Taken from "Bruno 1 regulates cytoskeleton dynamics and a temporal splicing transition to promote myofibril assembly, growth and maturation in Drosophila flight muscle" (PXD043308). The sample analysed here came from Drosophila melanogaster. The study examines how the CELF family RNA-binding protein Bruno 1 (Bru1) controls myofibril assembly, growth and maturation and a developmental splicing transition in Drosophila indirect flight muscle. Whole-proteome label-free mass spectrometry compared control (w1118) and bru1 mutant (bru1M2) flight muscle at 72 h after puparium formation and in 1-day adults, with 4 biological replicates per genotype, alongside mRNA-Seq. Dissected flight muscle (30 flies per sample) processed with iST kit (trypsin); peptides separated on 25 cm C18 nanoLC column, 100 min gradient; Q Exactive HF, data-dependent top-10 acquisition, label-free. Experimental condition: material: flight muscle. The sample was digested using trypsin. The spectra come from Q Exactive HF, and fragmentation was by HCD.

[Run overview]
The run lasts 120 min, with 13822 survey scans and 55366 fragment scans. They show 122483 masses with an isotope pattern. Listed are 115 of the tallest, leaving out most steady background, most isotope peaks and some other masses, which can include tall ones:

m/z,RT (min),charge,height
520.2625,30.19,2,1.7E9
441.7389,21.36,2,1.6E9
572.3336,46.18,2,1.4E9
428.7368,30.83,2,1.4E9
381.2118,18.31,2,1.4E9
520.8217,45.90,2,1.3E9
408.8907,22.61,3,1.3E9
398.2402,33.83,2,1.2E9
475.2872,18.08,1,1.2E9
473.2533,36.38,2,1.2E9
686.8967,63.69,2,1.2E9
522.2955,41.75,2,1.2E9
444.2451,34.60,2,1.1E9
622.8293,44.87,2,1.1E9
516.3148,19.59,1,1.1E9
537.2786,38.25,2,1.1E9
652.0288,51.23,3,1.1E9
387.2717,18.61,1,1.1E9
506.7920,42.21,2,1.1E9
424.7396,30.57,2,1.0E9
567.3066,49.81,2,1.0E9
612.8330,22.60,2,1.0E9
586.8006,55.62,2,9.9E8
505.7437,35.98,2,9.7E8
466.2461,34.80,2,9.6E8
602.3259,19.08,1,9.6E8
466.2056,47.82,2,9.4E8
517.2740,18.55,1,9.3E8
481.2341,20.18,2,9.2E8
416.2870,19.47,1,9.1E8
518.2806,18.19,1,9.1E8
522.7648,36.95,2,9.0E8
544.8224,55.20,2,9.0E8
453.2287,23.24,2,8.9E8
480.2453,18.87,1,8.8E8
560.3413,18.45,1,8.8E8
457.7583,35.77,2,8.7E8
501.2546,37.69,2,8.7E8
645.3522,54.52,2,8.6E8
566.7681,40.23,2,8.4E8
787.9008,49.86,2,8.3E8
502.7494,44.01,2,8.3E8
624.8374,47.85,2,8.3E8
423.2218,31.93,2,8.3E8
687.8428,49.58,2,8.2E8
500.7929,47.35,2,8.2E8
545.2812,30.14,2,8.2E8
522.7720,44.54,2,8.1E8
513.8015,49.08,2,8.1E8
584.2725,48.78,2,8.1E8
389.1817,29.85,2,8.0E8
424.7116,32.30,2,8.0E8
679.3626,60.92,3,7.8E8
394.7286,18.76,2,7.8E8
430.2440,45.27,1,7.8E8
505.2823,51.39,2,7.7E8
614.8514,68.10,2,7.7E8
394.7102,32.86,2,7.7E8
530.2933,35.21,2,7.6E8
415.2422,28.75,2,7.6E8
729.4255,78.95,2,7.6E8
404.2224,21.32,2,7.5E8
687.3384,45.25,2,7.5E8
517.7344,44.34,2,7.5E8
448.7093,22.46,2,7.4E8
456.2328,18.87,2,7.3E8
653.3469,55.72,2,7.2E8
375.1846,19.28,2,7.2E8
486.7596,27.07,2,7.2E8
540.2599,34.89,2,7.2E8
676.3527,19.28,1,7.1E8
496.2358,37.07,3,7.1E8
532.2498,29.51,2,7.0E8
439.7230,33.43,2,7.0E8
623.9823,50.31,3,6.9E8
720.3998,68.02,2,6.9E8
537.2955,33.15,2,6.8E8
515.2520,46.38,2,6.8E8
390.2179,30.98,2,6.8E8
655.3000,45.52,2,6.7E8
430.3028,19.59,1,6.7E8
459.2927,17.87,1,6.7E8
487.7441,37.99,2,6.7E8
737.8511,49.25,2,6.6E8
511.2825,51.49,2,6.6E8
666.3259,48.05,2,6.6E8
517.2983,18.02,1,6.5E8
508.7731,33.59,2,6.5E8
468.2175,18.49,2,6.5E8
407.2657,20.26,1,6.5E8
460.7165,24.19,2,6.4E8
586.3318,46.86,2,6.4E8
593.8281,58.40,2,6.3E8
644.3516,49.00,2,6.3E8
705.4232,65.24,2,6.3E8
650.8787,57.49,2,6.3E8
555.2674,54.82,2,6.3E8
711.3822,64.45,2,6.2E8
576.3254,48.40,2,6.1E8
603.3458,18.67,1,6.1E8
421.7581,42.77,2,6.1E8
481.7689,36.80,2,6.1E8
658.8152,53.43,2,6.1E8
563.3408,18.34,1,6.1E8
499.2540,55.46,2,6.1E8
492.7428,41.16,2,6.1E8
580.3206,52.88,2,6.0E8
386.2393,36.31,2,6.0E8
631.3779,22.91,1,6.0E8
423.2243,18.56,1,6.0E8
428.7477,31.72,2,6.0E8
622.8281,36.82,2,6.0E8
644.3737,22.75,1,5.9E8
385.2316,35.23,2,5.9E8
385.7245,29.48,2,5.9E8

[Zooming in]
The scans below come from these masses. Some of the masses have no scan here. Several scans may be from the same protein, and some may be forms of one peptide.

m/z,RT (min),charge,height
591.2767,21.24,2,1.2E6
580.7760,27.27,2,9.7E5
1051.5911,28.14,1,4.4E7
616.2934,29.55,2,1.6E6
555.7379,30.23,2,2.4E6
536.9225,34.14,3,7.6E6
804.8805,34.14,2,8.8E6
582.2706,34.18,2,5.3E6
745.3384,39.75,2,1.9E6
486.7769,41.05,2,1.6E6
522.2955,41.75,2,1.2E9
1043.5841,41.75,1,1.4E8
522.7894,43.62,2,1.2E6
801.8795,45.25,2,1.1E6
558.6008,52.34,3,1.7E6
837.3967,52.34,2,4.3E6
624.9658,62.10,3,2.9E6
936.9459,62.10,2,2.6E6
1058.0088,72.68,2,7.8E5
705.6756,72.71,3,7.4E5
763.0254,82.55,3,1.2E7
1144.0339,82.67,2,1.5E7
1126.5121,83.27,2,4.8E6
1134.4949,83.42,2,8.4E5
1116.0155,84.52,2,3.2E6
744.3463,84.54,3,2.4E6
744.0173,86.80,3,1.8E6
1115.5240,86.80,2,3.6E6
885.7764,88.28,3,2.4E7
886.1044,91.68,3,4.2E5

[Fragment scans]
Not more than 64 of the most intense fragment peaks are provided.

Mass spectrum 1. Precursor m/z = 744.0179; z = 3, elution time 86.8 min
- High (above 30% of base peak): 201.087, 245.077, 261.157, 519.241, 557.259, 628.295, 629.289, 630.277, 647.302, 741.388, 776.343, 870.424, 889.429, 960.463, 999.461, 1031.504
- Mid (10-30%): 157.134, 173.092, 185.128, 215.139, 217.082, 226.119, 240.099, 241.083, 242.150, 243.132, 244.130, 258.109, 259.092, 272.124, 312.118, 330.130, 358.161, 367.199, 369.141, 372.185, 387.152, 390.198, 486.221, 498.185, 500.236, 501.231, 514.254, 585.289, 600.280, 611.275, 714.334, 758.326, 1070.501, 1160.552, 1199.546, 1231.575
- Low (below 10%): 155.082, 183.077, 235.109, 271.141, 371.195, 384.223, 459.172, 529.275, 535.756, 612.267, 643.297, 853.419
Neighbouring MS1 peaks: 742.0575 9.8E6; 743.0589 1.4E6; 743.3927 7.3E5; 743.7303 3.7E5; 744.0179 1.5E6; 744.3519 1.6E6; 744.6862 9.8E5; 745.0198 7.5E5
Interpreted peaks:
y2 261.157
y3 390.198
y4 519.241
y5 647.302
y6 776.343
y7 889.429
y8 960.463
y9 1031.504
y10 1160.552
y11 1231.575
b2 245.077
b3 358.161
b4 486.221
b5 557.259
b6 628.295
b7 741.388
b8 870.424
b9 999.461
b10 1070.501
b11 1199.546
y2-NH3 244.130
y3-H2O 372.185
y4-H2O 501.231
y5-H2O 629.289
y5-NH3 630.277
y6-H2O 758.326
b6-NH3 611.275
a2 217.082
int(AL-CO) 157.134
int(EA-CO) 173.092
int(EA-H2O) 183.077
int(AL) 185.128
int(EA) 201.087
int(EL-CO) 215.139
int(EQ-H2O) 240.099
int(EE-H2O) 241.083
int(LQ) 242.150
int(EL) 243.132
int(EQ) 258.109
int(EE) 259.092
int(QAA) 271.141
int(AEA) 272.124
int(EEA-H2O) 312.118
int(EEA) 330.130
int(EQE-H2O) 369.141
int(ELQ) 371.195
int(LQAA) 384.223
int(EQE) 387.152
int(EEAE) 459.172
int(LEQE) 500.236
Sequences that fit:
#1 DELQAALEEAEAALEQEENK (0.99)
Protein: Myosin heavy chain, muscle (Mhc, P05661)

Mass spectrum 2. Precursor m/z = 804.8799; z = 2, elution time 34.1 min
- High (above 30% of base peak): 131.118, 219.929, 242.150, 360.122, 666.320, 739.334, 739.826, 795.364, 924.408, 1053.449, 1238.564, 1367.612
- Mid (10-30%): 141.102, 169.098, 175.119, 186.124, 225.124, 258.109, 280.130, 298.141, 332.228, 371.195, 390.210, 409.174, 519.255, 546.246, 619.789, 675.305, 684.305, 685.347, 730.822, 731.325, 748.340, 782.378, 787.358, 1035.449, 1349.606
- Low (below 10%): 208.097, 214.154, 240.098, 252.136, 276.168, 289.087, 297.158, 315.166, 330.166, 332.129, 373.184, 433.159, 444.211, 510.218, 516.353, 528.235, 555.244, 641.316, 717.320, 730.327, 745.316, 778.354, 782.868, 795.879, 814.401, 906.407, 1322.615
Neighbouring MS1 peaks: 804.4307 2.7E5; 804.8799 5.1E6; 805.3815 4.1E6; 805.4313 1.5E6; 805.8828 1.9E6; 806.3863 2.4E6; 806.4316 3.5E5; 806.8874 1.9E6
Interpreted peaks:
y1 175.119
y2 276.168
y3 390.210
y4 519.255
y5 666.320
y6 795.364
y7 924.408
y8 1053.449
y9 1238.564
y9 2+ 619.789
y10 1367.612
y10 2+ 684.305
y11 2+ 748.340
b2 242.150
b3 371.195
b5 685.347
b6 814.401
y3-NH3 373.184
y7-H2O 906.407
y8-H2O 1035.449
y10-H2O 1349.606
y10-H2O 2+ 675.305
y11-H2O 2+ 739.334
y11-NH3 2+ 739.826
b2-NH3 225.124
a2 214.154
p-H2O 2+ 795.879
int(QE-H2O) 240.098
int(QE) 258.109
int(EK[+57.0215]-H2O) 297.158
int(EK[+57.0215]) 315.166
int(EK[+57.0215]E) 444.211
Sequences that fit:
#1 IQEK[+57.0215]EEEFENTR (0.90)
Protein: Myosin heavy chain, muscle (Mhc, P05661)

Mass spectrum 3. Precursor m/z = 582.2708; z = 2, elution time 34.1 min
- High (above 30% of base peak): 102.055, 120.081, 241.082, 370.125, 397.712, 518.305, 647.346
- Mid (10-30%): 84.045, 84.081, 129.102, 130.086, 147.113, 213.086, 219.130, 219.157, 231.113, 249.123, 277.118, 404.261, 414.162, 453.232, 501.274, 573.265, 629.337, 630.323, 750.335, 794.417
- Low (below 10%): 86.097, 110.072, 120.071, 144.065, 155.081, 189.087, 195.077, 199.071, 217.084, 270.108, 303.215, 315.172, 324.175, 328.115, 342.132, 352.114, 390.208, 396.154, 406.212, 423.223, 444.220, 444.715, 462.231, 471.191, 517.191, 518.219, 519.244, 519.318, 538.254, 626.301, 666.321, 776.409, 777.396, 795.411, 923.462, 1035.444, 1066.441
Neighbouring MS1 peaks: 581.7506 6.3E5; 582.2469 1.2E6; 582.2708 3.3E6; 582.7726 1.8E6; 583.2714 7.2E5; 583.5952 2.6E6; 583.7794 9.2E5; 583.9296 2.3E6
Interpreted peaks:
y1 147.113
y2 303.215
y3 404.261
y4 518.305
y5 647.346
y5 2+ 324.175
y6 794.417
y6 2+ 397.712
y7 923.462
y7 2+ 462.231
b2 241.082
b3 370.125
b4 517.191
y1-H2O 129.102
y1-NH3 130.086
y4-NH3 501.274
y5-H2O 629.337
y5-NH3 630.323
y5-H2O 2+ 315.172
y6-H2O 776.409
y6-NH3 777.396
y7-H2O 2+ 453.232
b3-H2O 352.114
a1 102.055
a2 213.086
a3 342.132
p-H2O 2+ 573.265
int(EF-CO) 249.123
int(EF) 277.118
immonium E-H2O 84.045
immonium K-NH3 84.081
immonium F 120.081
Sequences that fit:
#1 EE[-18.0106]EFENTRK (0.45)
#2 E[-18.0106]EEFENTRK (0.45)
Localization is not certain.
Protein: Myosin heavy chain, muscle (Mhc, P05661)

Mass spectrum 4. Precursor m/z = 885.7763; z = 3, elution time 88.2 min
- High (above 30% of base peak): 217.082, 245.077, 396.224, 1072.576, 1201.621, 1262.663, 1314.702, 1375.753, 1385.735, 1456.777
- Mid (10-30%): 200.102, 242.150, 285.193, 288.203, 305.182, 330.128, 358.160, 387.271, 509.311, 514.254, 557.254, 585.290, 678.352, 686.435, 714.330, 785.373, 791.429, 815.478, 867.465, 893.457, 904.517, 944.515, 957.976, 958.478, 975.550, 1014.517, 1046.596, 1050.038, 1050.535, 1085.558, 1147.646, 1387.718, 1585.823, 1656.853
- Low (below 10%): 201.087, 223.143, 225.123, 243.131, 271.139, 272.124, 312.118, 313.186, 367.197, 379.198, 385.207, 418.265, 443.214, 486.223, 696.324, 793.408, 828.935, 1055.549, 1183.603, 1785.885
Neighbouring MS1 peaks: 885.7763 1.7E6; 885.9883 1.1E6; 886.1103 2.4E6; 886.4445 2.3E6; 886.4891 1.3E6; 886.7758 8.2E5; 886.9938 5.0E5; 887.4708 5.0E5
Relative to scan 1, this peptide measures about 425.28 Da heavier. The peaks in common include that scan's b2, b3, b4 and b5. Moved by the same mass: scan 1's y2 to 686.435 (y5 here), y3 to 815.478 (y6 here), y4 to 944.515 (y7 here), y5 to 1072.576 (y8 here), y6 to 1201.621 (y9 here).
Interpreted peaks:
y2 288.203
y3 387.271
y5 686.435
y6 815.478
y7 944.515
y8 1072.576
y9 1201.621
y10 1314.702
y11 1385.735
y12 1456.777
y13 1585.823
y13 2+ 793.408
y14 1656.853
y14 2+ 828.935
y15 1785.885
y15 2+ 893.457
y16 2+ 957.976
y17 2+ 1014.517
y18 2+ 1050.038
y19 2+ 1085.558
b2 245.077
b3 358.160
b4 486.223
b5 557.254
y8-NH3 1055.549
y9-H2O 1183.603
a2 217.082
int(QA) 200.102
int(EA) 201.087
int(LQ) 242.150
int(QAA) 271.139
int(AEA) 272.124
int(K[+57.0215]V) 285.193
int(EEA-H2O) 312.118
int(LQA) 313.186
int(EEA) 330.128
int(AALE) 385.207
int(ALEE) 443.214
y16 2+ 13C 958.478
y18 2+ 13C 1050.535
Sequences that fit:
#1 DELQAALEEAEAALEQEENK[+57.0215]VLR (0.70)
Protein: Myosin heavy chain, muscle (Mhc, P05661), if the peptide is right

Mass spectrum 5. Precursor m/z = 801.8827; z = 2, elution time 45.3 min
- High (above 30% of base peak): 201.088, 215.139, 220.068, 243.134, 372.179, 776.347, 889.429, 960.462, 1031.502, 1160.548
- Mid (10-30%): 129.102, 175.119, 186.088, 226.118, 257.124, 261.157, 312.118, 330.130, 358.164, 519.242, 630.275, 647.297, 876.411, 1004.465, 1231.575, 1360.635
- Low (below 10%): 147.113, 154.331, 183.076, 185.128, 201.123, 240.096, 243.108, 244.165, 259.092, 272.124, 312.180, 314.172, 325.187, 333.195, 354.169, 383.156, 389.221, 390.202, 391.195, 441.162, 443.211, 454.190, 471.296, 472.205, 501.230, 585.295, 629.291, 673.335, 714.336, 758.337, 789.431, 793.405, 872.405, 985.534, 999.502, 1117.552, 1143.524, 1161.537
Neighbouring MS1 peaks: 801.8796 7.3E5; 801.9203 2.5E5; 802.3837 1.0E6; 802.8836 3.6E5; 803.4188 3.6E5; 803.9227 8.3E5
Relative to scan 1, the neutral mass is about 627.28 Da lighter. Recurring here: that scan's y4, y5, y6, y7, y8, y9, y10 and y11. Shifted by that mass: scan 1's b9 to 372.179 (b3 here), b10 to 443.211 (b4 here).
Interpreted peaks:
y1 147.113
y2 261.157
y3 390.202
y4 519.242
y5 647.297
y6 776.347
y7 889.429
y8 960.462
y9 1031.502
y10 1160.548
y11 1231.575
y12 1360.635
b2 243.134
b3 372.179
b4 443.211
b7 714.336
y1-H2O 129.102
y4-H2O 501.230
y5-H2O 629.291
y5-NH3 630.275
y6-H2O 758.337
y7-NH3 872.405
y10-NH3 1143.524
b3-H2O 354.169
a2 215.139
int(EA-H2O) 183.076
int(AL) 185.128
int(EA) 201.088
int(EE) 259.092
int(AEA) 272.124
int(EEA-H2O) 312.118
int(ALE) 314.172
int(EEA) 330.130
Sequences that fit:
#1 LEEAEAALEQEENK (0.99)
Protein: Myosin heavy chain, muscle (Mhc, P05661)

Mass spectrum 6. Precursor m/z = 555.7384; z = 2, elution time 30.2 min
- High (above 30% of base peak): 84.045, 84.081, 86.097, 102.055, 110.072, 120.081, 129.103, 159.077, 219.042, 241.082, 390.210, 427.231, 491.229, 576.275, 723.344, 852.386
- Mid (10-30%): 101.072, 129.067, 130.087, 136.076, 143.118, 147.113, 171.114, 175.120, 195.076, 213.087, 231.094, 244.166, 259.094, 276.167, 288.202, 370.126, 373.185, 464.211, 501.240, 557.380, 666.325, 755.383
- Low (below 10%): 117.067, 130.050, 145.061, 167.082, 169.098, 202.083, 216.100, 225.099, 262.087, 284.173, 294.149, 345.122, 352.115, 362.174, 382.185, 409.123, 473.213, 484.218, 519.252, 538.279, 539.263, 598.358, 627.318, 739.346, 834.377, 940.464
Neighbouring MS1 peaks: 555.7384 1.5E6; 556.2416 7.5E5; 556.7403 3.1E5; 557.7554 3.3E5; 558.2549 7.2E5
Compared with scan 2, the neutral mass is about 498.28 Da lighter. Shared peaks include that scan's y1, y2 and y3.
Interpreted peaks:
y1 175.120
y2 276.167
y3 390.210
y4 576.275
y5 723.344
y5 2+ 362.174
y6 852.386
b2 259.094
y3-NH3 373.185
y6-H2O 834.377
b2-H2O 241.082
b3-H2O 370.126
a1 102.055
immonium E-H2O 84.045
immonium F 120.081
Sequences that fit:
#1 EEEFE[+57.0215]NTR (0.75)
Protein: Myosin heavy chain, muscle (Mhc, P05661), if the peptide is right

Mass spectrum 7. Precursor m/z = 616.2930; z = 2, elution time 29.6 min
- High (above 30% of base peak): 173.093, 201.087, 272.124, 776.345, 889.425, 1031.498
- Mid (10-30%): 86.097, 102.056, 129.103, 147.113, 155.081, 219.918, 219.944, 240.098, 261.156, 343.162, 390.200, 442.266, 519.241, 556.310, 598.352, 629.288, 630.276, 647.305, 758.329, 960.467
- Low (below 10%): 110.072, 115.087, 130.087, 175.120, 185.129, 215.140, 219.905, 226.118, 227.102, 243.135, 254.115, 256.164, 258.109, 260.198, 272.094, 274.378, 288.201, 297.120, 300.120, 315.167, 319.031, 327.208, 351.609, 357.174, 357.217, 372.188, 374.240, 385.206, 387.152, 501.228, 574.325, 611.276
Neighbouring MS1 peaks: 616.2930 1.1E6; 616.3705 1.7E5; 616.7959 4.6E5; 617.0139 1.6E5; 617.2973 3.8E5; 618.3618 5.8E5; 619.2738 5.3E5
Compared with scan 5, the neutral mass is about 371.18 Da lighter. Shared peaks include that scan's y2, y3, y4, y5, y6, y7, y8 and y9. Moved by the same mass: that scan's b7 to 343.162 (b4 here).
Interpreted peaks:
y1 147.113
y2 261.156
y3 390.200
y4 519.241
y5 647.305
y6 776.345
y7 889.425
y8 960.467
y9 1031.498
b2 201.087
b3 272.124
b4 343.162
y1-H2O 129.103
y1-NH3 130.087
y3-H2O 372.188
y4-H2O 501.228
y5-H2O 629.288
y5-NH3 630.276
y6-H2O 758.329
b3-H2O 254.115
a2 173.093
a4 315.167
int(AL) 185.129
int(LE-CO) 215.140
int(EQ-H2O) 240.098
int(LE) 243.135
int(EQ) 258.109
int(EAAL) 385.206
int(EQE) 387.152
immonium L/I 86.097
immonium E 102.056
Sequences that fit:
#1 AEAALEQEENK (0.99)
Protein: Myosin heavy chain, muscle (Mhc, P05661)

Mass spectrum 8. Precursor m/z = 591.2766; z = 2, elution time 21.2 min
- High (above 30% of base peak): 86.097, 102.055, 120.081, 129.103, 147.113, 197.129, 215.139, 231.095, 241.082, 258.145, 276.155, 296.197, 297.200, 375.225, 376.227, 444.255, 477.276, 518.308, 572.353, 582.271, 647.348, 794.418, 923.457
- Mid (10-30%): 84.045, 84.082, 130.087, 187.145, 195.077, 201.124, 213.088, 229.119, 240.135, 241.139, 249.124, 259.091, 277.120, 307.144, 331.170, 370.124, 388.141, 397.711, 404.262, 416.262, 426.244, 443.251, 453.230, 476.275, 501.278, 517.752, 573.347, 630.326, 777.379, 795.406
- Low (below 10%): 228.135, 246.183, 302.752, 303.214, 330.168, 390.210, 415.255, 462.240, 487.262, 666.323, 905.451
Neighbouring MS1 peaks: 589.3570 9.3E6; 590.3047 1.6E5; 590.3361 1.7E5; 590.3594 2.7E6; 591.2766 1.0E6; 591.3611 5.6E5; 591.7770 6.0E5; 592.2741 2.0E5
Interpreted peaks:
y1 147.113
y2 303.214
y3 404.262
y4 518.308
y5 647.348
y6 794.418
y6 2+ 397.711
y7 923.457
y7 2+ 462.240
b2 259.091
b3 388.141
y1-H2O 129.103
y1-NH3 130.087
y4-NH3 501.278
y5-NH3 630.326
y6-NH3 777.379
y7-H2O 905.451
y7-H2O 2+ 453.230
y8-H2O 2+ 517.752
b2-H2O 241.082
b3-H2O 370.124
a1 102.055
a2 231.095
p-H2O 2+ 582.271
immonium E-H2O 84.045
immonium K-NH3 84.082
immonium F 120.081
Sequences that fit:
#1 EEEFENTRK (0.99)
Protein: Myosin heavy chain, muscle (Mhc, P05661)

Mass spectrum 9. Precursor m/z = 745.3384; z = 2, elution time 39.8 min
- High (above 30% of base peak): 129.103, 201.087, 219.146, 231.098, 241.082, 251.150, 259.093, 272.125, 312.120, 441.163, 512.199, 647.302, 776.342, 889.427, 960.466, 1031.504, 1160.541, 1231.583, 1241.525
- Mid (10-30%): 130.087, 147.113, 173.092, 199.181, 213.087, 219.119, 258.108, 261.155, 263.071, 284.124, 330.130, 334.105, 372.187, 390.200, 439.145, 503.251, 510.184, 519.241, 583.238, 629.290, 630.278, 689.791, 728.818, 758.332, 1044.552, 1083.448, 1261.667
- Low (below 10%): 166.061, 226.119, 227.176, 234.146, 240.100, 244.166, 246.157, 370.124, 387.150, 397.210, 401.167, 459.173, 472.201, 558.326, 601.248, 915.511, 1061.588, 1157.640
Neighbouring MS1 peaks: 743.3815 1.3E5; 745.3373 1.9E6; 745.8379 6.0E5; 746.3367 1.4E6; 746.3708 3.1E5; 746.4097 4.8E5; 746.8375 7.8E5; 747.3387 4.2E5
Against scan 5, this peptide measures about 113.09 Da lighter. Recurring here: scan 5's y4, y5, y6, y7, y8, y9, y10 and y11. Moved by the same mass: that scan's b3 to 259.093 (b2 here), b4 to 330.130 (b3 here), b7 to 601.248 (b6 here).
Interpreted peaks:
y1 147.113
y2 261.155
y3 390.200
y4 519.241
y5 647.302
y6 776.342
y7 889.427
y8 960.466
y9 1031.504
y10 1160.541
y11 1231.583
b2 259.093
b3 330.130
b4 459.173
b6 601.248
y1-H2O 129.103
y1-NH3 130.087
y3-H2O 372.187
y5-H2O 629.290
y5-NH3 630.278
y6-H2O 758.332
b2-H2O 241.082
b3-H2O 312.120
b4-H2O 441.163
b5-H2O 512.199
b6-H2O 583.238
b10-NH3 1083.448
a2 231.098
int(EA-CO) 173.092
int(EA) 201.087
int(EQ-H2O) 240.100
int(EQ) 258.108
int(AEA) 272.125
int(EQE) 387.150
int(EAEA) 401.167
Sequences that fit:
#1 EEAEAALEQEENK (0.99)
Protein: Myosin heavy chain, muscle (Mhc, P05661)

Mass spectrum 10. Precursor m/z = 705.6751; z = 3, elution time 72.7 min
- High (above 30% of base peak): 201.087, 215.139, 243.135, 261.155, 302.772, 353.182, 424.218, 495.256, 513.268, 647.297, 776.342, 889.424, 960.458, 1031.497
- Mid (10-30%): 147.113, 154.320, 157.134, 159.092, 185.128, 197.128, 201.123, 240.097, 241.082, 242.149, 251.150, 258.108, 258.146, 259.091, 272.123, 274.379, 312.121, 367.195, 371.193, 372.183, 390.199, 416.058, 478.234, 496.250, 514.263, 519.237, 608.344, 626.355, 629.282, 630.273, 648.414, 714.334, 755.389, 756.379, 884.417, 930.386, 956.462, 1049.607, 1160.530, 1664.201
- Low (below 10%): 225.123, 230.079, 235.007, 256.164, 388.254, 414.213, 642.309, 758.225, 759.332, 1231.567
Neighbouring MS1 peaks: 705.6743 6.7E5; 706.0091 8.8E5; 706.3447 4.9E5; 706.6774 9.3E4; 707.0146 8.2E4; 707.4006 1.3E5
Against scan 1, this peptide measures about 115.03 Da lighter. Recurring here: that scan's y4, y5, y6, y7, y8, y9, y10 and y11. Shifted by that mass: that scan's b3 to 243.135 (b2 here), b4 to 371.193 (b3 here), b6 to 513.268 (b5 here), b7 to 626.355 (b6 here), b8 to 755.389 (b7 here).
Interpreted peaks:
y1 147.113
y2 261.155
y3 390.199
y4 519.237
y5 647.297
y6 776.342
y7 889.424
y8 960.458
y9 1031.497
y10 1160.530
y11 1231.567
b2 243.135
b3 371.193
b5 513.268
b6 626.355
b7 755.389
y3-H2O 372.183
y5-H2O 629.282
y5-NH3 630.273
b2-H2O 225.123
b3-H2O 353.182
b4-H2O 424.218
b5-H2O 495.256
b6-H2O 608.344
a2 215.139
int(AL-CO) 157.134
int(AL) 185.128
int(EA) 201.087
int(EQ-H2O) 240.097
int(EE-H2O) 241.082
int(LQ) 242.149
int(AAL) 256.164
int(EQ) 258.108
int(EE) 259.091
int(AEA) 272.123
Sequences that fit:
#1 ELQAALEEAEAALEQEENK (0.99)
Protein: Myosin heavy chain, muscle (Mhc, P05661)

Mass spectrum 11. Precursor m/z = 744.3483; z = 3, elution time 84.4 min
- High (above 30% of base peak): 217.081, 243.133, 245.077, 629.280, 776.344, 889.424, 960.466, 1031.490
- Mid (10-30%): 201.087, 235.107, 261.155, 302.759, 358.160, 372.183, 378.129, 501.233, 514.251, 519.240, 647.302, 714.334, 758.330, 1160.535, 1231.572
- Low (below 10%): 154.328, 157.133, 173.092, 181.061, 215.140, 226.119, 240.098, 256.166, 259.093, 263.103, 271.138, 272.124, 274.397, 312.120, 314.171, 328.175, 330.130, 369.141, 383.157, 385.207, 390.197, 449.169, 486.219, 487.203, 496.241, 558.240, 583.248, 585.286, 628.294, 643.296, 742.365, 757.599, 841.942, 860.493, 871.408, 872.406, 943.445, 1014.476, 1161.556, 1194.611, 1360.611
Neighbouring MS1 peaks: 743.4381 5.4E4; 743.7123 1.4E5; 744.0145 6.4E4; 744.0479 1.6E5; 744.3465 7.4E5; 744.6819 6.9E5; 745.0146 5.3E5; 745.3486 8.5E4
Relative to scan 1, the neutral mass is about 0.99 Da heavier. Shared peaks include that scan's y4, y5, y6, y7, y8, y9, y10 and y11. Shifted by that mass: scan 1's b4 to 487.203, b5 to 558.240, b6 to 629.280, b7 to 742.365, b8 to 871.408.
Interpreted peaks:
y2 261.155
y3 390.197
y4 519.240
y5 647.302
y6 776.344
y7 889.424
y8 960.466
y9 1031.490
y10 1160.535
y11 1231.572
y12 1360.611
b2 245.077
b3 358.160
b4 487.203
b5 558.240
b6 629.280
b7 742.365
b8 871.408
y3-H2O 372.183
y4-H2O 501.233
y6-H2O 758.330
y7-NH3 872.406
y8-NH3 943.445
y9-NH3 1014.476
a2 217.081
int(Q[+0.9840]A-CO) 173.092
int(Q[+0.9840]A) 201.087
int(EL-CO) 215.140
int(EL) 243.133
int(AAL) 256.166
int(EE) 259.093
int(Q[+0.9840]AA) 272.124
int(EEA-H2O) 312.120
int(LQ[+0.9840]A) 314.171
int(EEA) 330.130
int(LQ[+0.9840]AA) 385.207
Sequences that fit:
#1 DELQ[+0.9840]AALEEAEAALEQEENK (0.95)
Protein: Myosin heavy chain, muscle (Mhc, P05661)

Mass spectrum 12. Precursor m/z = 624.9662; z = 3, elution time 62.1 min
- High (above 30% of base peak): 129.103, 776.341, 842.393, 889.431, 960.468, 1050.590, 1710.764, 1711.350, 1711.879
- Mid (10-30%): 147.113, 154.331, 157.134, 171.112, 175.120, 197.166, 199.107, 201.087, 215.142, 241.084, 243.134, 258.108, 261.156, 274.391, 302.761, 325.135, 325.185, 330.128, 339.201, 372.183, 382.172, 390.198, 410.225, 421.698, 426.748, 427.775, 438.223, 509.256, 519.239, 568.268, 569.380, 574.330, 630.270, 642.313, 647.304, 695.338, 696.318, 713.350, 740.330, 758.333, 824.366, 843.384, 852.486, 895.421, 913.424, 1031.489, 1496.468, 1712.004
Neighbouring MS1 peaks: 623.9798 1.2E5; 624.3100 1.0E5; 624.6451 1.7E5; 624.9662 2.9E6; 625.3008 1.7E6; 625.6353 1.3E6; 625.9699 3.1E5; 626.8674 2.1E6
Relative to scan 10, the neutral mass is about 242.13 Da lighter. Recurring here: scan 10's y2, y3, y4, y5, y6, y7, y8 and y9.
Interpreted peaks:
y1 147.113
y2 261.156
y3 390.198
y4 519.239
y5 647.304
y6 776.341
y7 889.431
y8 960.468
y9 1031.489
b6 642.313
b7 713.350
b8 842.393
b9 913.424
y1-H2O 129.103
y3-H2O 372.183
y5-NH3 630.270
y6-H2O 758.333
b7-H2O 695.338
b7-NH3 696.318
b8-H2O 824.366
b9-H2O 895.421
int(EA) 201.087
int(LE) 243.134
int(EQ) 258.108
int(EEA) 330.128
Sequences that fit:
#1 QAALEEAEAALEQEENK (0.99)
Protein: Myosin heavy chain, muscle (Mhc, P05661)

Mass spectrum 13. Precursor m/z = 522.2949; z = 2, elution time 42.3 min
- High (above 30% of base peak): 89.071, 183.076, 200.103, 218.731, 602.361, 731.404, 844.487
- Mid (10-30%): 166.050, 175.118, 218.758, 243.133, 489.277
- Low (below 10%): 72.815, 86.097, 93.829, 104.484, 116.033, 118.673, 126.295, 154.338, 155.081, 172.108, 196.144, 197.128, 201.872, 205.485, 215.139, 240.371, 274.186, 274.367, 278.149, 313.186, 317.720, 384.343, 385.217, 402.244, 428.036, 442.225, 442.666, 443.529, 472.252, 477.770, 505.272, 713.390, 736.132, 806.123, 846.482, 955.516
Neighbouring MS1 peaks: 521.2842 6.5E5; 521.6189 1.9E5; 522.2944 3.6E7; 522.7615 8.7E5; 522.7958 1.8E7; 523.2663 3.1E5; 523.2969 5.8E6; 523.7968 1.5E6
Interpreted peaks:
y1 175.118
y2 274.186
y3 402.244
y4 489.277
y5 602.361
y6 731.404
y7 844.487
b2 200.103
b3 313.186
b4 442.225
y3-NH3 385.217
y4-NH3 472.252
y6-H2O 713.390
y8-NH3 955.516
y8-H2O 2+ 477.770
b2-NH3 183.076
a2 172.108
int(LE-CO) 215.139
int(LE) 243.133
immonium L/I 86.097
Sequences that fit:
#1 AQLELSQVR (0.99)
Protein: Myosin heavy chain, muscle (Mhc, P05661)

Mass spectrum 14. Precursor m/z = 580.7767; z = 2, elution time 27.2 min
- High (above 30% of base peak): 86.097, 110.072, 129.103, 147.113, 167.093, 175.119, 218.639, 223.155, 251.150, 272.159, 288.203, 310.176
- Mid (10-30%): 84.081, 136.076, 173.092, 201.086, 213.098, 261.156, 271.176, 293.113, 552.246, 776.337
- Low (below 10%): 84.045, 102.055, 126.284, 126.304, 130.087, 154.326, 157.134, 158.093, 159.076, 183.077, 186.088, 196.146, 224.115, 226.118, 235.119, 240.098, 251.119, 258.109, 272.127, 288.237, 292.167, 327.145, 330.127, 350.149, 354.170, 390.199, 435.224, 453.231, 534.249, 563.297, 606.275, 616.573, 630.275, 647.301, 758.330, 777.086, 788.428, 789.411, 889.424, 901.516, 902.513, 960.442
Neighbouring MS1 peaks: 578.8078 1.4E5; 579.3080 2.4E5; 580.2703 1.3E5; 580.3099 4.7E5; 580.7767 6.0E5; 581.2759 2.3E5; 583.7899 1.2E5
Compared with scan 7, this peptide measures about 71.03 Da lighter. The peaks in common include that scan's y1, y2, y3, y5, y6 and y7. Shifted by that mass: scan 7's b3 to 201.086 (b2 here), b4 to 272.127 (b3 here).
Interpreted peaks:
y1 147.113
y2 261.156
y3 390.199
y5 647.301
y6 776.337
y7 889.424
b2 201.086
b3 272.127
y1-H2O 129.103
y1-NH3 130.087
y5-NH3 630.275
y6-H2O 758.330
b2-H2O 183.077
a1 102.055
a2 173.092
immonium E-H2O 84.045
immonium K-NH3 84.081
immonium L/I 86.097
Sequences that fit:
#1 EAALEQEENK (0.95)
Protein: Myosin heavy chain, muscle (Mhc, P05661)

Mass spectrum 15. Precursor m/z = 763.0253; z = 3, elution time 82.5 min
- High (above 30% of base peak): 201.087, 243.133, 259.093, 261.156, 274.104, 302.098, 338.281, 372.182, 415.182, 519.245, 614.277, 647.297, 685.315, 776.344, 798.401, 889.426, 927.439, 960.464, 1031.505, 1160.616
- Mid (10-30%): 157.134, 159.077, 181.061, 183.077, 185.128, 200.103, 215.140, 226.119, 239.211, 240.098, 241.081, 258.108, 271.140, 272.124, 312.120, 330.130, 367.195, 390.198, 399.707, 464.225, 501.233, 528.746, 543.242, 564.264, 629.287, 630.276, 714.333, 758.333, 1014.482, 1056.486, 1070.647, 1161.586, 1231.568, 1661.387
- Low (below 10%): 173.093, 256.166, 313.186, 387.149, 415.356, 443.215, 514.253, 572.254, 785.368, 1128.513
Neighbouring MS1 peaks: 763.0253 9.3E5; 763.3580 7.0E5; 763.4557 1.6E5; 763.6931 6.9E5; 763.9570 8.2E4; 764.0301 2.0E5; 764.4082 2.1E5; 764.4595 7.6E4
Relative to scan 1, the neutral mass is about 57.02 Da heavier. The peaks in common include scan 1's y3, y4, y5, y6, y7, y8, y9 and y11. Moved by the same mass: that scan's b2 to 302.098, b3 to 415.182, b4 to 543.242, b5 to 614.277, b6 to 685.315.
Interpreted peaks:
y2 261.156
y3 390.198
y4 519.245
y5 647.297
y6 776.344
y7 889.426
y8 960.464
y9 1031.505
y11 1231.568
b2 302.098
b3 415.182
b4 543.242
b5 614.277
b6 685.315
b7 798.401
b8 927.439
b9 1056.486
y4-H2O 501.233
y5-H2O 629.287
y5-NH3 630.276
y6-H2O 758.333
y9-NH3 1014.482
a2 274.104
int(AL-CO) 157.134
int(EA-CO) 173.093
int(EA-H2O) 183.077
int(AL) 185.128
int(QA) 200.103
int(EA) 201.087
int(LE-CO) 215.140
int(EQ-H2O) 240.098
int(EE-H2O) 241.081
int(LE) 243.133
int(AAL) 256.166
int(EQ) 258.108
int(EE) 259.093
int(QAA) 271.140
int(AEA) 272.124
int(EEA-H2O) 312.120
int(LQA) 313.186
int(EEA) 330.130
int(EQE) 387.149
int(ALEE) 443.215
Sequences that fit:
#1 DE[+57.0215]LQAALEEAEAALEQEENK (0.55)
#2 D[+57.0215]ELQAALEEAEAALEQEENK (0.15)
#3 [+57.0215]-DELQAALEEAEAALEQEENK (0.05)
Localization is not certain.
Protein: Myosin heavy chain, muscle (Mhc, P05661), if the peptide is right

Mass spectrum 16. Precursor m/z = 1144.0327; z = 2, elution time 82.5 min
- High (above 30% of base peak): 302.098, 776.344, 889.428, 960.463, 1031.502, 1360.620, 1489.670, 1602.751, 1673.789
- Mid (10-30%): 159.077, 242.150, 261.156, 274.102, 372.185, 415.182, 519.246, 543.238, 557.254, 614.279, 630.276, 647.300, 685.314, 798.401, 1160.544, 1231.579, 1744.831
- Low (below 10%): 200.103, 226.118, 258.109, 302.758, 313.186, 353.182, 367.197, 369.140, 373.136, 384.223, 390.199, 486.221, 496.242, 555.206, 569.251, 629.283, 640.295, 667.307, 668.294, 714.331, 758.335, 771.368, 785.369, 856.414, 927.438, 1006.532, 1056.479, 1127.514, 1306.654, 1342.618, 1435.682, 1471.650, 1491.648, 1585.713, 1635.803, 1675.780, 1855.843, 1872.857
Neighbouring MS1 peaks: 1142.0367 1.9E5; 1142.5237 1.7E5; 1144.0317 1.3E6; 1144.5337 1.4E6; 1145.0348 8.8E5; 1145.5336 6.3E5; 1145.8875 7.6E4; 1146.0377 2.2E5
Interpreted peaks:
y2 261.156
y3 390.199
y4 519.246
y5 647.300
y6 776.344
y7 889.428
y8 960.463
y9 1031.502
y10 1160.544
y11 1231.579
y12 1360.620
y13 1489.670
y14 1602.751
y15 1673.789
y16 1744.831
b2 302.098
b3 415.182
b4 543.238
b5 614.279
b6 685.314
b7 798.401
b8 927.438
b9 1056.479
b10 1127.514
y3-H2O 372.185
y5-H2O 629.283
y5-NH3 630.276
y6-H2O 758.335
y12-H2O 1342.618
y13-H2O 1471.650
y14-NH3 1585.713
y17-NH3 1855.843
b6-H2O 667.307
b6-NH3 668.294
a2 274.102
int(QA) 200.103
int(LQ) 242.150
int(EQ) 258.109
int(LQA) 313.186
int(EEN) 373.136
int(LQAA) 384.223
Sequences that fit:
#1 DE[+57.0215]LQAALEEAEAALEQEENK (0.35)
#2 [+57.0215]-DELQAALEEAEAALEQEENK (0.25)
#3 D[+57.0215]ELQAALEEAEAALEQEENK (0.10)
Localization is not certain.
Protein: Myosin heavy chain, muscle (Mhc, P05661), if the peptide is right

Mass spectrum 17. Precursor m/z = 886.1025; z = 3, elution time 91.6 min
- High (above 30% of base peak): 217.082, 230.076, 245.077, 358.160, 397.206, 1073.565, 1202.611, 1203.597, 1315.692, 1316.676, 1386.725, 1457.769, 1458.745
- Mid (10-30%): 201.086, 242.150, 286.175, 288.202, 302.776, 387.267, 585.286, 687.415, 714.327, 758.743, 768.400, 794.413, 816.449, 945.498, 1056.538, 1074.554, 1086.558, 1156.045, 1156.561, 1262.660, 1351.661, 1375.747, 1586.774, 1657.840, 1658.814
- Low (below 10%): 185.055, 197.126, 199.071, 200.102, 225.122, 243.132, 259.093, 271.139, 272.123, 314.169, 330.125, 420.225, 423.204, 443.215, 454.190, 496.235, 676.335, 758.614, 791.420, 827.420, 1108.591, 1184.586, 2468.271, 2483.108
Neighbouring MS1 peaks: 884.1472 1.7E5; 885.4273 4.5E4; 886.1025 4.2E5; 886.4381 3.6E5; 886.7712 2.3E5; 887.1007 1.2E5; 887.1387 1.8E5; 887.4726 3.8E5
Compared with scan 1, this peptide measures about 426.25 Da heavier. The peaks in common include that scan's b2 and b3. Shifted by that mass: scan 1's y2 to 687.415 (y5 here), y3 to 816.449 (y6 here), y4 to 945.498 (y7 here), y5 to 1073.565 (y8 here), y6 to 1202.611 (y9 here).
Interpreted peaks:
y2 288.202
y3 387.267
y5 687.415
y6 816.449
y7 945.498
y8 1073.565
y9 1202.611
y10 1315.692
y11 1386.725
y12 1457.769
y13 1586.774
y14 1657.840
b2 245.077
b3 358.160
y8-NH3 1056.538
y9-H2O 1184.586
a2 217.082
int(QA) 200.102
int(EA) 201.086
int(EL-H2O) 225.122
int(LQ) 242.150
int(EL) 243.132
int(EE) 259.093
int(QAA) 271.139
int(AEA) 272.123
int(K[+58.0055]V) 286.175
int(ALE) 314.169
int(ALEE) 443.215
Sequences that fit:
#1 DELQAALEEAEAALEQEENK[+58.0055]VLR (0.70)
Protein: Myosin heavy chain, muscle (Mhc, P05661), if the peptide is right

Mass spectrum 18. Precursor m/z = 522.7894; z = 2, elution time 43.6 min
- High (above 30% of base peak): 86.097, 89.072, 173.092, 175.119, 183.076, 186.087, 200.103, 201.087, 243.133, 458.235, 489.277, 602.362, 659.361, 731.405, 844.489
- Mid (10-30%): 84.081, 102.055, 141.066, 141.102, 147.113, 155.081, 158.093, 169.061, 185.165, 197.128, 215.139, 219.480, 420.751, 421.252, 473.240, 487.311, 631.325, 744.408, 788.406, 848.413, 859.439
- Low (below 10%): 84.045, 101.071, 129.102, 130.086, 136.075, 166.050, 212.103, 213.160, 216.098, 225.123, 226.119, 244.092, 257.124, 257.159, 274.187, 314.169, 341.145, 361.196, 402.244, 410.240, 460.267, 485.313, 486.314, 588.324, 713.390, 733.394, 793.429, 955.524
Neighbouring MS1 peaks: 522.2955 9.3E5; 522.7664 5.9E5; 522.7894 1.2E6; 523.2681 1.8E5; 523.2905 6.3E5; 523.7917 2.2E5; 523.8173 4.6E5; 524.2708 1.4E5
Relative to scan 13, this peptide measures about 0.99 Da heavier. Shared peaks include that scan's y1, y2, y3, y4, y5, y6 and y7. Moved by the same mass: scan 13's b2 to 201.087, b3 to 314.169.
Interpreted peaks:
y1 175.119
y2 274.187
y3 402.244
y4 489.277
y5 602.362
y6 731.405
y7 844.489
b2 201.087
b3 314.169
y1-NH3 158.093
y2-NH3 257.159
y6-H2O 713.390
y8-H2O 955.524
b2-H2O 183.076
a2 173.092
int(Q[+0.9840]L-CO) 215.139
int(SQ) 216.098
int(Q[+0.9840]L) 243.133
immonium E-H2O 84.045
immonium L/I 86.097
immonium Q 101.071
immonium E 102.055
Sequences that fit:
#1 AQ[+0.9840]LELSQVR (0.90)
#2 AQLELSQVR isolated at M+1 (0.05)
The 1 Da shift has two readings: isotope or deamidation.
Protein: Myosin heavy chain, muscle (Mhc, P05661)

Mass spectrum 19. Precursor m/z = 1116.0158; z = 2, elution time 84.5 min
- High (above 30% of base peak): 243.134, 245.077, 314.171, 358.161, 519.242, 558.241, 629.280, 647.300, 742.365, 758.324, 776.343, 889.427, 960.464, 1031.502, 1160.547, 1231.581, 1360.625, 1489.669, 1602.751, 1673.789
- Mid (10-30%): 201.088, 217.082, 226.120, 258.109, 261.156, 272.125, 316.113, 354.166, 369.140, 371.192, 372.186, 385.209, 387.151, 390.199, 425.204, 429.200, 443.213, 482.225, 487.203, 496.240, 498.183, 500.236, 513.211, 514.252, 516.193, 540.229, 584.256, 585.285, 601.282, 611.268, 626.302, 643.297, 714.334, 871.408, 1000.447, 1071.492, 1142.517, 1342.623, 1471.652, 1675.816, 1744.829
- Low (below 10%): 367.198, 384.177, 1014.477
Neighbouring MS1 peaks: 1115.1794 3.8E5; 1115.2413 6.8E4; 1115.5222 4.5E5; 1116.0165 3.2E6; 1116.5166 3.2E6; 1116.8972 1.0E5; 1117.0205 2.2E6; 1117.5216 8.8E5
Same neutral mass as scan 11, in a different charge state and at about the same time. Shared peaks include that scan's y5, y6, y7, y8, y9, y10, y11 and y12.
Interpreted peaks:
y2 261.156
y3 390.199
y4 519.242
y5 647.300
y6 776.343
y7 889.427
y8 960.464
y9 1031.502
y10 1160.547
y11 1231.581
y12 1360.625
y13 1489.669
y14 1602.751
y15 1673.789
y16 1744.829
b2 245.077
b3 358.161
b4 487.203
b5 558.241
b6 629.280
b7 742.365
b8 871.408
b9 1000.447
b10 1071.492
y3-H2O 372.186
y9-NH3 1014.477
y13-H2O 1471.652
b5-H2O 540.229
b6-H2O 611.268
a2 217.082
a6 601.282
int(Q[+0.9840]A) 201.088
int(EL) 243.134
int(EQ) 258.109
int(Q[+0.9840]AA) 272.125
int(LQ[+0.9840]A) 314.171
int(EQE-H2O) 369.140
int(LEQ) 371.192
int(LQ[+0.9840]AA) 385.209
int(EQE) 387.151
int(ELQ[+0.9840]A) 443.213
int(LEQE) 500.236
int(EQEE) 516.193
Sequences that fit:
#1 DELQ[+0.9840]AALEEAEAALEQEENK (0.99)
Protein: Myosin heavy chain, muscle (Mhc, P05661)

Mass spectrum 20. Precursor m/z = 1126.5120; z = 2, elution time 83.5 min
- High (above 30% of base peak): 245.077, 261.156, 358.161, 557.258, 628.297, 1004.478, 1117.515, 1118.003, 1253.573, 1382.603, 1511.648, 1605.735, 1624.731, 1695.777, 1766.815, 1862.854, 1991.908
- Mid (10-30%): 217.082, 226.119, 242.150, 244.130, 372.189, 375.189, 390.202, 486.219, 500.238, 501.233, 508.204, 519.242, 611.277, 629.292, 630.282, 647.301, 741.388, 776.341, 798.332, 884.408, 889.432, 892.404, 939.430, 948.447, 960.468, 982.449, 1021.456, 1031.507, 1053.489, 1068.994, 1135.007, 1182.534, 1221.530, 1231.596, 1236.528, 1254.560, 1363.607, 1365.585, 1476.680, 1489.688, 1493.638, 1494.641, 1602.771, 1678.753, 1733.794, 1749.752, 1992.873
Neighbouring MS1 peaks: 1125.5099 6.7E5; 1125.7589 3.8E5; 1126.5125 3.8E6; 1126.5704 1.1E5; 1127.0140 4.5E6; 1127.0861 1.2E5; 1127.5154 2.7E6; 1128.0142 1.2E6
Compared with scan 1, the neutral mass is about 21.98 Da heavier. Recurring here: scan 1's y2, y3, y4, y5, y6, y7, y8 and y9. Moved by the same mass: scan 1's b11 to 1221.530, y10 to 1182.534, y11 to 1253.573.
Interpreted peaks:
y2 261.156
y3 390.202
y4 519.242
y5 647.301
y6 776.341
y7 889.432
y8 960.468
y9 1031.507
y10 1182.534
y11 1253.573
y12 1382.603
y13 1511.648
y14 1624.731
y15 1695.777
y16 1766.815
y18 2+ 1004.478
y19 2+ 1068.994
b2 245.077
b3 358.161
b4 486.219
b5 557.258
b6 628.297
b7 741.388
b11 1221.530
b13 1363.607
b14 1476.680
b15 1605.735
b16 1733.794
b17 1862.854
b18 1991.908
y2-NH3 244.130
y3-H2O 372.189
y4-H2O 501.233
y5-H2O 629.292
y5-NH3 630.282
y11-NH3 1236.528
y12-NH3 1365.585
y13-H2O 1493.638
y13-NH3 1494.641
y15-NH3 1678.753
y16-NH3 1749.752
y17-NH3 2+ 939.430
b6-NH3 611.277
b9-NH3 982.449
b10-NH3 1053.489
a2 217.082
p-H2O 2+ 1117.515
p-NH3 2+ 1118.003
int(LQ) 242.150
int(LEQE) 500.238
Sequences that fit:
#1 DELQAALEEAEAALEQEENK with a sodium ion in place of a proton (+21.982 Da) (unlocalised) (0.90)
Protein: Myosin heavy chain, muscle (Mhc, P05661)

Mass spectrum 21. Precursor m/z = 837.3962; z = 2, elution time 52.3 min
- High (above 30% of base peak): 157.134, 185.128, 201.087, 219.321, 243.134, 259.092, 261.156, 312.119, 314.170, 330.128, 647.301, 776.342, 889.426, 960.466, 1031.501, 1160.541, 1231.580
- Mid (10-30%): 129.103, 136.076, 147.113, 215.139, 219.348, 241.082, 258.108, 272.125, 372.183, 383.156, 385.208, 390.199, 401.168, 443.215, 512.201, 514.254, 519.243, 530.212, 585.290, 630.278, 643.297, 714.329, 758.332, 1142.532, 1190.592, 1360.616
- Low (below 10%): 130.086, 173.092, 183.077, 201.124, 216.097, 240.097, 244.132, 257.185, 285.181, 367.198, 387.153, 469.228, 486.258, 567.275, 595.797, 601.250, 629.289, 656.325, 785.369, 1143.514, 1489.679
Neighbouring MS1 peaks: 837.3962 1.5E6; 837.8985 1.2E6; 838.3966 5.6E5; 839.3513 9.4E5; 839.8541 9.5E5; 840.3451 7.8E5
Relative to scan 5, the neutral mass is about 71.03 Da heavier. The peaks in common include that scan's y5, y6, y7, y8, y9, y10, y11 and y12. Shifted by that mass: scan 5's b2 to 314.170 (b3 here), b3 to 443.215 (b4 here), b7 to 785.369 (b8 here).
Interpreted peaks:
y1 147.113
y2 261.156
y3 390.199
y4 519.243
y5 647.301
y6 776.342
y7 889.426
y8 960.466
y9 1031.501
y10 1160.541
y11 1231.580
y12 1360.616
y13 1489.679
b2 185.128
b3 314.170
b4 443.215
b5 514.254
b6 643.297
b7 714.329
b8 785.369
y1-H2O 129.103
y1-NH3 130.086
y2-NH3 244.132
y5-H2O 629.289
y5-NH3 630.278
y6-H2O 758.332
y10-H2O 1142.532
y10-NH3 1143.514
a2 157.134
a5 486.258
int(EA-CO) 173.092
int(EA-H2O) 183.077
int(EA) 201.087
int(LE-CO) 215.139
int(EQ-H2O) 240.097
int(EE-H2O) 241.082
int(LE) 243.134
int(EQ) 258.108
int(EE) 259.092
int(AEA) 272.125
int(EEA-H2O) 312.119
int(EEA) 330.128
int(EAAL) 385.208
int(EQE) 387.153
int(EAEA) 401.168
Sequences that fit:
#1 ALEEAEAALEQEENK (0.99)
Protein: Myosin heavy chain, muscle (Mhc, P05661)

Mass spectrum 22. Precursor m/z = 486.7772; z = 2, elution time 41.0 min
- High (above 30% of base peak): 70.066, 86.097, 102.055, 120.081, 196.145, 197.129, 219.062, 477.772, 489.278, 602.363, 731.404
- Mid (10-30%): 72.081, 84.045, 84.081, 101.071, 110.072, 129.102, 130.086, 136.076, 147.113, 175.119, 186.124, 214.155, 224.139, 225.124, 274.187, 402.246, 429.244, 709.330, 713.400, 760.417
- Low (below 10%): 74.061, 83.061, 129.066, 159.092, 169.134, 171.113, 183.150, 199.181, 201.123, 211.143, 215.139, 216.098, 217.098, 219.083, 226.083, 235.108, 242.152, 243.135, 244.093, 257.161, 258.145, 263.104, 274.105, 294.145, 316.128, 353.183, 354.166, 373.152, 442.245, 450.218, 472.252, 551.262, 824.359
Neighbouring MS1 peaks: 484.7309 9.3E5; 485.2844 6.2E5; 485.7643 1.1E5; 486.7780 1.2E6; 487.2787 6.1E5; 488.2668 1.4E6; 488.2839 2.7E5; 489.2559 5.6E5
Relative to scan 13, this peptide measures about 71.04 Da lighter. The peaks in common include scan 13's y1, y2, y3, y4, y5 and y6. Shifted by that mass: that scan's b3 to 242.152 (b2 here).
Interpreted peaks:
y1 175.119
y2 274.187
y3 402.246
y4 489.278
y5 602.363
y6 731.404
b2 242.152
y2-NH3 257.161
y4-NH3 472.252
y6-H2O 713.400
b2-H2O 224.139
b2-NH3 225.124
b3-H2O 353.183
b3-NH3 354.166
a1 101.071
a2 214.155
p-H2O 2+ 477.772
int(LS) 201.123
int(LE-CO) 215.139
int(SQ) 216.098
int(LE) 243.135
immonium V 72.081
immonium E-H2O 84.045
immonium L/I 86.097
immonium E 102.055
Sequences that fit:
#1 QLELSQVR (0.99)
Protein: Myosin heavy chain, muscle (Mhc, P05661)

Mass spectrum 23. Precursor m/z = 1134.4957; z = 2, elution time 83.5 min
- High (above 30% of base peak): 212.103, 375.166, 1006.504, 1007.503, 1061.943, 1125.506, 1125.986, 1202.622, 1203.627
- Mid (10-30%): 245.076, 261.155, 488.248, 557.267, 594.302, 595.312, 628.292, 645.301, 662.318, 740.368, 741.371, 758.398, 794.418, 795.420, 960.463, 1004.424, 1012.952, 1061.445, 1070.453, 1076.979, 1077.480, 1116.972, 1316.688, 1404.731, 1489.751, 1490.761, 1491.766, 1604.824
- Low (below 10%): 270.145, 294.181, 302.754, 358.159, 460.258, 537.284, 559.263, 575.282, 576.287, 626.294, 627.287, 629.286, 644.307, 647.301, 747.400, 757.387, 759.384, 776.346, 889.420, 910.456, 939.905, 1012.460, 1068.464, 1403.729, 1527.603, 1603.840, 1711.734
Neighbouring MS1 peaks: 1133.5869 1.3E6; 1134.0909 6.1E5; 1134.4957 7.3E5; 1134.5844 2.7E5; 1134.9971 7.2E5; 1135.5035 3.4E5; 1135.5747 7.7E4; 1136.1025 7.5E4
Relative to scan 1, the neutral mass is about 37.94 Da heavier. Recurring here: that scan's b3, b6, b7, y2, y5, y6, y7 and y8.
Interpreted peaks:
y2 261.155
y5 647.301
y6 776.346
y7 889.420
y8 960.463
y13 1527.603
y15 1711.734
y18 2+ 1012.460
y19 2+ 1076.979
b2 245.076
b3 358.159
b6 628.292
b7 741.371
y5-H2O 629.286
y19-NH3 2+ 1068.464
p-H2O 2+ 1125.506
p-NH3 2+ 1125.986
y19 2+ 13C 1077.480
Sequences that fit:
#1 DELQAALEEAEAALEQEENK with a calcium ion in place of two protons (+37.947 Da) (unlocalised) (0.90)
Protein: Myosin heavy chain, muscle (Mhc, P05661)

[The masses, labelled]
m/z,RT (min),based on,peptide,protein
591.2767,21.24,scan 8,EEEFENTRK,Mhc
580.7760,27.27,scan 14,EAALEQEENK,Mhc
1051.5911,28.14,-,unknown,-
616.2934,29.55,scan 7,AEAALEQEENK,Mhc
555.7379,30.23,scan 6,EEEFE[+57.0215]NTR (uncertain),"Mhc, if the peptide is right"
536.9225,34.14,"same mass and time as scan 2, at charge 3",IQEK[+57.0215]EEEFENTR,Mhc
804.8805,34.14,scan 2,IQEK[+57.0215]EEEFENTR,Mhc
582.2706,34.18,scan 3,EE[-18.0106]EFENTRK (site uncertain),Mhc
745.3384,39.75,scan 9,EEAEAALEQEENK,Mhc
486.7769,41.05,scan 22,QLELSQVR,Mhc
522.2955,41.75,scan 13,AQLELSQVR,Mhc
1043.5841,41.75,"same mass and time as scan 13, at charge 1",AQLELSQVR,Mhc
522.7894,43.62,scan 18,AQ[+0.9840]LELSQVR,Mhc
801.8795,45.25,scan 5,LEEAEAALEQEENK,Mhc
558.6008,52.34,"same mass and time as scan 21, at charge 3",ALEEAEAALEQEENK,Mhc
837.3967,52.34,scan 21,ALEEAEAALEQEENK,Mhc
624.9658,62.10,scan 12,QAALEEAEAALEQEENK,Mhc
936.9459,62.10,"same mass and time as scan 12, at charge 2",QAALEEAEAALEQEENK,Mhc
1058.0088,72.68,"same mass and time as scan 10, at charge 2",ELQAALEEAEAALEQEENK,Mhc
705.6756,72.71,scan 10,ELQAALEEAEAALEQEENK,Mhc
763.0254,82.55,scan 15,DE[+57.0215]LQAALEEAEAALEQEENK (uncertain),"Mhc, if the peptide is right"
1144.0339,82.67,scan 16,DE[+57.0215]LQAALEEAEAALEQEENK (only a guess),"Mhc, if the peptide is right"
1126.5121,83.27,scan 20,"DELQAALEEAEAALEQEENK, carrying a sodium ion in place of a proton (+21.982 Da) at an undetermined site",Mhc
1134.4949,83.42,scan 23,"DELQAALEEAEAALEQEENK, carrying a calcium ion in place of two protons (+37.947 Da) at an undetermined site",Mhc
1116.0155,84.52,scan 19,DELQ[+0.9840]AALEEAEAALEQEENK,Mhc
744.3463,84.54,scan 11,DELQ[+0.9840]AALEEAEAALEQEENK,Mhc
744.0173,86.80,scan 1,DELQAALEEAEAALEQEENK,Mhc
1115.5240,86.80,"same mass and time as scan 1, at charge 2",DELQAALEEAEAALEQEENK,Mhc
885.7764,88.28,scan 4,DELQAALEEAEAALEQEENK[+57.0215]VLR (uncertain),"Mhc, if the peptide is right"
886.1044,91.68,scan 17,DELQAALEEAEAALEQEENK[+58.0055]VLR (uncertain),"Mhc, if the peptide is right"

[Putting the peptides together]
- Scans 1, 2, 3, 5, 7, 8, 9, 10, 11, 12, 13, 14, 18, 19, 20, 21, 22 and 23: 12 peptides of Myosin heavy chain, muscle (Mhc, P05661). These scans cover residues 1537-1556, 1560-1568 and 1575-1587 of its 1962 residues. Scans 4, 6, 15, 16 and 17 may belong here too.